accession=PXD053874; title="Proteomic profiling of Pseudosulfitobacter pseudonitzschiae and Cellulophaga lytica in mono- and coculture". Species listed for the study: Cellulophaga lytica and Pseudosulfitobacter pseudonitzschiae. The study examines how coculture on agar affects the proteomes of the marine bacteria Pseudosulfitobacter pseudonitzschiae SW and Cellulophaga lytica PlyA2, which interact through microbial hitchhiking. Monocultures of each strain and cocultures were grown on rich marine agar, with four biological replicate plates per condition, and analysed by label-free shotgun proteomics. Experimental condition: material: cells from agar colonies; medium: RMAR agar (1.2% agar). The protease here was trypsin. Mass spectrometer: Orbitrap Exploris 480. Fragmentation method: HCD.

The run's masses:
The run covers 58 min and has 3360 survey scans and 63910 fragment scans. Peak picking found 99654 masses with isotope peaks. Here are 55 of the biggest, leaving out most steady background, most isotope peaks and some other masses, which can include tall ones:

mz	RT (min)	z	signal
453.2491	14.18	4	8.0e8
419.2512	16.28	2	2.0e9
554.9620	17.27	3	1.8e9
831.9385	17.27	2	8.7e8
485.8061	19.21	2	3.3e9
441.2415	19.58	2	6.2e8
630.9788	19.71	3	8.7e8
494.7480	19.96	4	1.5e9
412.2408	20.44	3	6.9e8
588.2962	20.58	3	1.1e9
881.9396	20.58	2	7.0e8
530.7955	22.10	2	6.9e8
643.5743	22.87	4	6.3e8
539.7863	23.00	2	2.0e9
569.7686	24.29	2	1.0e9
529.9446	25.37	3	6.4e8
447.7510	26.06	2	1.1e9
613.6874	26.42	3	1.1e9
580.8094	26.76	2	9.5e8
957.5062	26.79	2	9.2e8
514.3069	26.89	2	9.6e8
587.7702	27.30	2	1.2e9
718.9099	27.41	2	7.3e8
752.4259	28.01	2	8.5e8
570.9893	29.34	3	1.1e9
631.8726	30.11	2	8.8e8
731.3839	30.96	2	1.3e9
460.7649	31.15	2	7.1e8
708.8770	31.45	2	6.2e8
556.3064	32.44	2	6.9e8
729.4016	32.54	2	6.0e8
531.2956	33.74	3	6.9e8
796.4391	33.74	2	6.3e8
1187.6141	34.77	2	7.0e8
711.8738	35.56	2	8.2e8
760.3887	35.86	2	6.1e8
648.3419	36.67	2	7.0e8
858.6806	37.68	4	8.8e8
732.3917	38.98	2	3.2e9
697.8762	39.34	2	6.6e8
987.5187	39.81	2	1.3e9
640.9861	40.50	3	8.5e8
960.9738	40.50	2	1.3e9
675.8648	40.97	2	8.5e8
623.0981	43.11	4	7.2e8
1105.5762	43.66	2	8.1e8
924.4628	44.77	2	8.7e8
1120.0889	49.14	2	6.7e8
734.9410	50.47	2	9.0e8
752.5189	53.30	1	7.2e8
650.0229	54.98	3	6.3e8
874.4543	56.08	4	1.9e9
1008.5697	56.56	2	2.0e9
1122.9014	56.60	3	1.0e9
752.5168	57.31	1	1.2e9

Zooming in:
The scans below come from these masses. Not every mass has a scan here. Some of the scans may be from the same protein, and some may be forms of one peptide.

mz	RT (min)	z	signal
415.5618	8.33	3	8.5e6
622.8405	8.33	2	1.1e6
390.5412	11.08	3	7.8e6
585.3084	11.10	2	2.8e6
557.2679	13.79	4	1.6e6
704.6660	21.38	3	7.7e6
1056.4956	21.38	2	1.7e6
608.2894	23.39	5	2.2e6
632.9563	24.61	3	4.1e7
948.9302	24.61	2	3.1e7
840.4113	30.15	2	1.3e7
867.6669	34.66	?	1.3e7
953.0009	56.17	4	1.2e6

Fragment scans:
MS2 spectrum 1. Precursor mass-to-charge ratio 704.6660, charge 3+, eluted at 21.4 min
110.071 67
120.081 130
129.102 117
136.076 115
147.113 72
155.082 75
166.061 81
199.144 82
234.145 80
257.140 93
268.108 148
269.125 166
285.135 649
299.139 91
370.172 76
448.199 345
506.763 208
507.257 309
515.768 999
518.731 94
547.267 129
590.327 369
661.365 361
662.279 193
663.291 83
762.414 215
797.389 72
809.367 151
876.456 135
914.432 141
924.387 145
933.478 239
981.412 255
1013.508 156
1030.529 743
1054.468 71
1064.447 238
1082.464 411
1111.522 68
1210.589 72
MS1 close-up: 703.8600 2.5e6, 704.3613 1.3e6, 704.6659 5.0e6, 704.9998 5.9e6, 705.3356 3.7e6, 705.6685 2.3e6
Marked peaks: 515.77 -> y11++, 1030.53 -> y11, 285.14 -> b2, 1082.46 -> b9, 590.33 -> y6, 661.37 -> y7, 448.20 -> b3, 507.26 -> y11-NH3++, 981.41 -> b8, 933.48 -> y10, 1064.45 -> b9-H2O, 762.41 -> y8, 506.76 -> y11-H2O++, 269.13 -> int. PGN, 1013.51 -> y11-NH3, 809.37 -> b6, 924.39 -> b7, 914.43 -> y18++, 876.46 -> y9, 120.08 -> imm F, 547.27 -> b4, 129.10 -> y1-H2O, 136.08 -> imm Y, 257.14 -> a2, 234.15 -> y2, 370.17 -> int. TPGN, 155.08 -> int. PG, 147.11 -> y1, 1054.47 -> a9, 110.07 -> imm H
Assignment: FHYVDFDGTPGNTAGGNKSK
Estimated probability: 0.99

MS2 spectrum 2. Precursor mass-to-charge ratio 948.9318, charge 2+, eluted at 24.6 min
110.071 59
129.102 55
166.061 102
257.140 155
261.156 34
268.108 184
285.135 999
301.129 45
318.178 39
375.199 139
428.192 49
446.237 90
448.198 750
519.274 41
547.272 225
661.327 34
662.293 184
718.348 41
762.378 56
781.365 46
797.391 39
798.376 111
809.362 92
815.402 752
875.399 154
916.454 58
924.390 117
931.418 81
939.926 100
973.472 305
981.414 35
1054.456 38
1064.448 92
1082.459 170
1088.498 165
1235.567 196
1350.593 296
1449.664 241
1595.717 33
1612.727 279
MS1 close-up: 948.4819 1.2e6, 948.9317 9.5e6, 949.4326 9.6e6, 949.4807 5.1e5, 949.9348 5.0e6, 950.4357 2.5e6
Relative to scan 1, this peptide measures about 215.13 Da lighter. The peaks in common include that scan's b2, b3, b4, b6, b7, b8 and b9. Moved by the same mass: that scan's y6 to 375.20 (y4 here), y7 to 446.24 (y5 here), y9 to 661.33 (y7 here), y10 to 718.35 (y8 here), y11 to 815.40 (y9 here).
Marked peaks: 285.14 -> b2, 815.40 -> y9, 448.20 -> b3, 973.47 -> y11, 1612.73 -> y16, 1449.66 -> y15, 547.27 -> b4, 1235.57 -> y13, 662.29 -> b5, 1082.46 -> b9, 1088.50 -> y12, 257.14 -> a2, 875.40 -> y17++, 375.20 -> y4, 924.39 -> b7, 798.38 -> y9-NH3, 939.93 -> p-H2O++, 1064.45 -> b9-H2O, 809.36 -> b6, 446.24 -> y5, 110.07 -> imm H, 916.45 -> y10, 129.10 -> y1-H2O, 781.37 -> a6, 301.13 -> int. HY, 718.35 -> y8, 519.27 -> a4, 318.18 -> y3, 797.39 -> y9-H2O, 981.41 -> b8, 661.33 -> y7, 261.16 -> y2
Assignment: FHYVDFDGTPGNTAGGNK
Estimated probability: 0.99

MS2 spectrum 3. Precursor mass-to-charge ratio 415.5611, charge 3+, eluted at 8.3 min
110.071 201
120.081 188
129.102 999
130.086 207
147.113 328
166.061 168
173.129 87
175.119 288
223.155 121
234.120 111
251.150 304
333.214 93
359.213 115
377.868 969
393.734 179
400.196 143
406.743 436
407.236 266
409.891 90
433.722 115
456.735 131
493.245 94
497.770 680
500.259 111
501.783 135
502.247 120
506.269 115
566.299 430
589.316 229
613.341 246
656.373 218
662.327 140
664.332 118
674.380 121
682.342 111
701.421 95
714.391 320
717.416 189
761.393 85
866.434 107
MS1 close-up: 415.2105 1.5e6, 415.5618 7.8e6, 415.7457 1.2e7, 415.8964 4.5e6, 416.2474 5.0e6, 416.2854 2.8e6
Marked peaks: 129.10 -> y1-H2O, 377.87 -> y9+++, 497.77 -> y8++, 566.30 -> y9++, 147.11 -> y1, 251.15 -> b2, 130.09 -> y1-NH3, 110.07 -> imm H, 120.08 -> imm F, 456.74 -> b7++, 223.16 -> a2, 506.27 -> b8++, 433.72 -> y7++, 866.43 -> y7, 333.21 -> y3, 409.89 -> p-NH3+++
Assignment: LHKDRFDVSK
Estimated probability: 0.90

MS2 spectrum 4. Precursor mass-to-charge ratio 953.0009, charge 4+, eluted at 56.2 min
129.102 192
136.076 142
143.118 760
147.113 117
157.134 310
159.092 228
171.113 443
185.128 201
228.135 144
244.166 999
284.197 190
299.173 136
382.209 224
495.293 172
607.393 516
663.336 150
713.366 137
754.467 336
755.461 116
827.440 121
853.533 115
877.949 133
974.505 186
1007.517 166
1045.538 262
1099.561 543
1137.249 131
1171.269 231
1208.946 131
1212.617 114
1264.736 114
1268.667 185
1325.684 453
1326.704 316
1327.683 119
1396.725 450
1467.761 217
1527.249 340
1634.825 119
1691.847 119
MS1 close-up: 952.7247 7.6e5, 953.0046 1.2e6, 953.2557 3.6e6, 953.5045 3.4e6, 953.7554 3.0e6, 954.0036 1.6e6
Marked peaks: 143.12 -> a2, 1099.56 -> y21-NH3++, 607.39 -> y5, 1325.68 -> y13, 1396.73 -> y14, 171.11 -> b2, 754.47 -> y6, 159.09 -> imm W, 1467.76 -> y15, 129.10 -> y1-H2O, 284.20 -> b3, 1268.67 -> y12, 228.14 -> int. IN, 136.08 -> imm Y, 877.95 -> y17++, 1634.83 -> y31++, 147.11 -> y1, 853.53 -> y7
Assignment: GILGSINYLHGQGANVISFLTWAAGGDDGAVFPHILK
Estimated probability: 0.90

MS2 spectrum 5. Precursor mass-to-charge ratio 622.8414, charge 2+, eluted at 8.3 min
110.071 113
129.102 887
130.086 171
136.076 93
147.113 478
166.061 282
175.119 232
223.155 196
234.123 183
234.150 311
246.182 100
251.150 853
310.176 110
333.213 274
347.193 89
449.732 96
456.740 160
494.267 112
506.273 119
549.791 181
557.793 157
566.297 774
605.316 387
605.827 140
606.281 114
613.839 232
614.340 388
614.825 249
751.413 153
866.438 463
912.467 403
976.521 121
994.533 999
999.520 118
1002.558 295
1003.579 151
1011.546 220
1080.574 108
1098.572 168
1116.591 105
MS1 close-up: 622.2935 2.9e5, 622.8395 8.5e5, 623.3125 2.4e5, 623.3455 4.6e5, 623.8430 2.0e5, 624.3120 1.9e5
The same neutral mass as scan 3, at another charge and at about the same time. The peaks in common include scan 3's b2, b7++, b8++, y1, y3, y7 and y9++.
Marked peaks: 994.53 -> y8, 129.10 -> y1-H2O, 251.15 -> b2, 566.30 -> y9++, 147.11 -> y1, 866.44 -> y7, 912.47 -> b7, 333.21 -> y3, 613.84 -> p-H2O++, 1011.55 -> b8, 223.16 -> a2, 549.79 -> b9++, 130.09 -> y1-NH3, 1098.57 -> b9, 456.74 -> b7++, 557.79 -> y9-NH3++, 751.41 -> y6, 976.52 -> y8-H2O, 506.27 -> b8++, 110.07 -> imm H, 494.27 -> b4, 1080.57 -> b9-H2O
Assignment: LHKDRFDVSK
Estimated probability: 0.99

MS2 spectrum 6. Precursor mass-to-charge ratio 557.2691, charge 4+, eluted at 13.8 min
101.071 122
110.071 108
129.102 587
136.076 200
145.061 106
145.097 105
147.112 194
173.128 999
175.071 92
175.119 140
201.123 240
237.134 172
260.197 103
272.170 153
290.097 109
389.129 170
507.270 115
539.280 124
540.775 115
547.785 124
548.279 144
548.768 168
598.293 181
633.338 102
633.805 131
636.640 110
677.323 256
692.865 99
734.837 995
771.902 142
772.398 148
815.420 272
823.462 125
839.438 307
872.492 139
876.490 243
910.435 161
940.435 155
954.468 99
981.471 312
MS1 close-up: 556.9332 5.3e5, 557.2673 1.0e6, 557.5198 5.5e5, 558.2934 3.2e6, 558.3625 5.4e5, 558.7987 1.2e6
Marked peaks: 129.10 -> y1-H2O, 815.42 -> y14++, 136.08 -> imm Y, 147.11 -> y1, 598.29 -> y15+++, 772.40 -> y13++ isotope, 771.90 -> y13++, 101.07 -> imm Q, 636.64 -> y16+++, 110.07 -> imm H, 145.06 -> b2, 954.47 -> y16++, 692.87 -> y11++
Assignment: GSSSDYSSASKSEQWNKLHK
Estimated probability: 0.90

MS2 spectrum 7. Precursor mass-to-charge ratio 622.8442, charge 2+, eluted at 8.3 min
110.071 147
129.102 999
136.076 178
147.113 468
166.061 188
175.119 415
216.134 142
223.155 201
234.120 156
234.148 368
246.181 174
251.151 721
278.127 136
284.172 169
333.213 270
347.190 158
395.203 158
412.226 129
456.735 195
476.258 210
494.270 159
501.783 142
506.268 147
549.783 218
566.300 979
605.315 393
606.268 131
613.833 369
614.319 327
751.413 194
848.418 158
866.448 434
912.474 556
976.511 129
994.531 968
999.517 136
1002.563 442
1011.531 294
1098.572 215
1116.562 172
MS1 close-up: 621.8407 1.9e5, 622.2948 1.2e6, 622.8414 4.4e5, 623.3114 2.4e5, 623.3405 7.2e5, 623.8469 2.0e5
The same precursor as scan 5 and at about the same time. Shared peaks include that scan's b9, b9++, y1, y3, y6, y7, y8 and y9++.
Marked peaks: 129.10 -> y1-H2O, 566.30 -> y9++, 994.53 -> y8, 251.15 -> b2, 912.47 -> b7, 147.11 -> y1, 866.45 -> y7, 613.83 -> p-H2O++, 234.15 -> y2, 614.32 -> p-NH3++, 1011.53 -> b8, 333.21 -> y3, 549.78 -> b9++, 1098.57 -> b9, 476.26 -> b4-H2O, 223.16 -> a2, 456.74 -> b7++, 751.41 -> y6, 494.27 -> b4, 848.42 -> y7-H2O, 110.07 -> imm H, 506.27 -> b8++, 216.13 -> y2-H2O, 976.51 -> y8-H2O
Assignment: LHKDRFDVSK
Estimated probability: 0.99

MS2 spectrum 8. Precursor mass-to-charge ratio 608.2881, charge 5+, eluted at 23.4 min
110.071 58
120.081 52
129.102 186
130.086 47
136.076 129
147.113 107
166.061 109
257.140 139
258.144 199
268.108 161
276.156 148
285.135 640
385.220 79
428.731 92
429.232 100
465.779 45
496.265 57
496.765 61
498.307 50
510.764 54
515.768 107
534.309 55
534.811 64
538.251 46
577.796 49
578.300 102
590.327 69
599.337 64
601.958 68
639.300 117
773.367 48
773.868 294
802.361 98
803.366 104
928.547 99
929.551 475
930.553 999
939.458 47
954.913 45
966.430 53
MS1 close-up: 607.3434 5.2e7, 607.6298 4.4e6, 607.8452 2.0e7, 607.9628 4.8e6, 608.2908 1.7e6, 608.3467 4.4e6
Compared with scan 1, this peptide measures about 925.43 Da heavier. Shared peaks include scan 1's y1, y6 and y11++.
Marked peaks: 129.10 -> a2, 136.08 -> imm Y, 515.77 -> y11++, 147.11 -> y1, 590.33 -> y6, 110.07 -> imm H, 120.08 -> imm F, 130.09 -> y1-NH3
Assignment: VGADSPENRFHYVDFDGTPGNTAGGNKSK
Estimated probability: 0.60
Other possibilities: something else (0.40)

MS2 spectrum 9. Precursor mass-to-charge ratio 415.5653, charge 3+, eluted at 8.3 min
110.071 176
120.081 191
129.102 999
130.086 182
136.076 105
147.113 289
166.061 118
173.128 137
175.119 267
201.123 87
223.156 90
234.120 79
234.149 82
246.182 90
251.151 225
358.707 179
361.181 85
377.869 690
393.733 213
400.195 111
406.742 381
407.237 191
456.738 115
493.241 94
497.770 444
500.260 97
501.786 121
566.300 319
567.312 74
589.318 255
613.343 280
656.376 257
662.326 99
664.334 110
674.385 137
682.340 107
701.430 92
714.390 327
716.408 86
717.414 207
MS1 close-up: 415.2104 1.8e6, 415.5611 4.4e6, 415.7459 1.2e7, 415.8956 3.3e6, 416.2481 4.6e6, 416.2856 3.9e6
The same neutral mass as scan 7, at another charge and at about the same time. Recurring here: scan 7's b2, b7++, y1 and y9++.
Marked peaks: 129.10 -> y1-H2O, 377.87 -> y9+++, 497.77 -> y8++, 566.30 -> y9++, 147.11 -> y1, 251.15 -> b2, 120.08 -> imm F, 130.09 -> y1-NH3, 110.07 -> imm H, 456.74 -> b7++, 223.16 -> a2
Assignment: LHKDRFDVSK
Estimated probability: 0.99

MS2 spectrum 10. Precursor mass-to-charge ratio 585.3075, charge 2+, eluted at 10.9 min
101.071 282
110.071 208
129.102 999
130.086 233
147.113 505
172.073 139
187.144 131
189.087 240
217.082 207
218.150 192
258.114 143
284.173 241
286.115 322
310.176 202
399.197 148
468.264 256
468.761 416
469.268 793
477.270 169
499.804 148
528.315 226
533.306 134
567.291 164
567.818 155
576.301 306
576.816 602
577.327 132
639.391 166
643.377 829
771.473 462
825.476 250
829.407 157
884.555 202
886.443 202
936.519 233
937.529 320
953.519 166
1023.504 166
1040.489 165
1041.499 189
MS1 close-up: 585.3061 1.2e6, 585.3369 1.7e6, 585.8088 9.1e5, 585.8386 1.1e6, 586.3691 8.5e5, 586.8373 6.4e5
Marked peaks: 129.10 -> y1-H2O, 147.11 -> y1, 468.76 -> y7-NH3++, 576.30 -> p-H2O++, 101.07 -> imm Q, 825.48 -> y6, 284.17 -> y2, 189.09 -> a2, 936.52 -> y7-NH3, 130.09 -> y1-NH3, 110.07 -> imm H, 217.08 -> b2, 886.44 -> b7, 477.27 -> y7++, 1023.50 -> b8, 639.39 -> y5
Assignment: SEQWNKLHK
Estimated probability: 0.99
Another precursor seems to contribute: NGNIKPNLTAK (2+, m/z 585.34): 172.07 -> b2, 218.15 -> y2, 286.12 -> b3, 399.20 -> b4, 643.38 -> y6, 771.47 -> y7, 884.56 -> y8

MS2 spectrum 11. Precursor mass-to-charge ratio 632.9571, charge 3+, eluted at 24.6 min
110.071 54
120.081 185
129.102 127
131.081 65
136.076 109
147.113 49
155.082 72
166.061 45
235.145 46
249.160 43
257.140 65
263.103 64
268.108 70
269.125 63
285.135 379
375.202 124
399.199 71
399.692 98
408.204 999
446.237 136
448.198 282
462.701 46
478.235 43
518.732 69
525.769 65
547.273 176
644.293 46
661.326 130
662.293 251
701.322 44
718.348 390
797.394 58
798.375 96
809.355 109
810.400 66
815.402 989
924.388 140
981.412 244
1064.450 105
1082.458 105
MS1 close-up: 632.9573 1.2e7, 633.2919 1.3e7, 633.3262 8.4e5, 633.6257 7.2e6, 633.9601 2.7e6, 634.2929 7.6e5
The same neutral mass as scan 2, at another charge and at about the same time. Shared peaks include scan 2's b7, b8, b9, y4, y5, y7, y8 and y9.
Marked peaks: 408.20 -> y9++, 815.40 -> y9, 718.35 -> y8, 285.14 -> b2, 448.20 -> b3, 662.29 -> b5, 981.41 -> b8, 120.08 -> imm F, 924.39 -> b7, 446.24 -> y5, 661.33 -> y7, 129.10 -> y1-H2O, 375.20 -> y4, 809.36 -> b6, 136.08 -> imm Y, 1064.45 -> b9-H2O, 1082.46 -> b9, 399.69 -> y9-NH3++, 798.38 -> y9-NH3, 155.08 -> int. PG, 399.20 -> y9-H2O++, 257.14 -> a2, 131.08 -> y2++, 263.10 -> int. DF, 269.13 -> int. PGN, 797.39 -> y9-H2O, 110.07 -> imm H, 147.11 -> y1, 462.70 -> b7++, 701.32 -> y8-NH3, 478.24 -> y11-H2O++
Assignment: FHYVDFDGTPGNTAGGNK
Estimated probability: 0.99

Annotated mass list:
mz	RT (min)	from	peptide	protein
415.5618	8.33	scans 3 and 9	LHKDRFDVSK	Carbohydrate binding family 6 (F0RDX6)
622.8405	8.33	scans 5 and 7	LHKDRFDVSK	Carbohydrate binding family 6 (F0RDX6)
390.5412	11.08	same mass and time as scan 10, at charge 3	SEQWNKLHK	Carbohydrate binding family 6 (F0RDX6)
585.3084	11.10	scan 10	SEQWNKLHK	Carbohydrate binding family 6 (F0RDX6)
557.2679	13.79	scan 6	GSSSDYSSASKSEQWNKLHK	Carbohydrate binding family 6 (F0RDX6)
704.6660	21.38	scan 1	FHYVDFDGTPGNTAGGNKSK	Carbohydrate binding family 6 (F0RDX6)
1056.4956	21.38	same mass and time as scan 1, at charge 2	FHYVDFDGTPGNTAGGNKSK	Carbohydrate binding family 6 (F0RDX6)
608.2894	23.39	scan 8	VGADSPENRFHYVDFDGTPGNTAGGNKSK (uncertain)	Carbohydrate binding family 6 (F0RDX6), if the peptide is right
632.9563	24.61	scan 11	FHYVDFDGTPGNTAGGNK	Carbohydrate binding family 6 (F0RDX6)
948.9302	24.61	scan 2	FHYVDFDGTPGNTAGGNK	Carbohydrate binding family 6 (F0RDX6)
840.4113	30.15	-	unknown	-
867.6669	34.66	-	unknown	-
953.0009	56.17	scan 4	GILGSINYLHGQGANVISFLTWAAGGDDGAVFPHILK	Carbohydrate binding family 6 (F0RDX6)

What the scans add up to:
- Scans 1, 2, 3, 4, 5, 6, 7, 9, 10 and 11: 6 peptides of Carbohydrate binding family 6 (Celly_3114, F0RDX6). These scans cover residues 224-243 and 269-332 of its 1233 residues. Scan 8 may belong here too.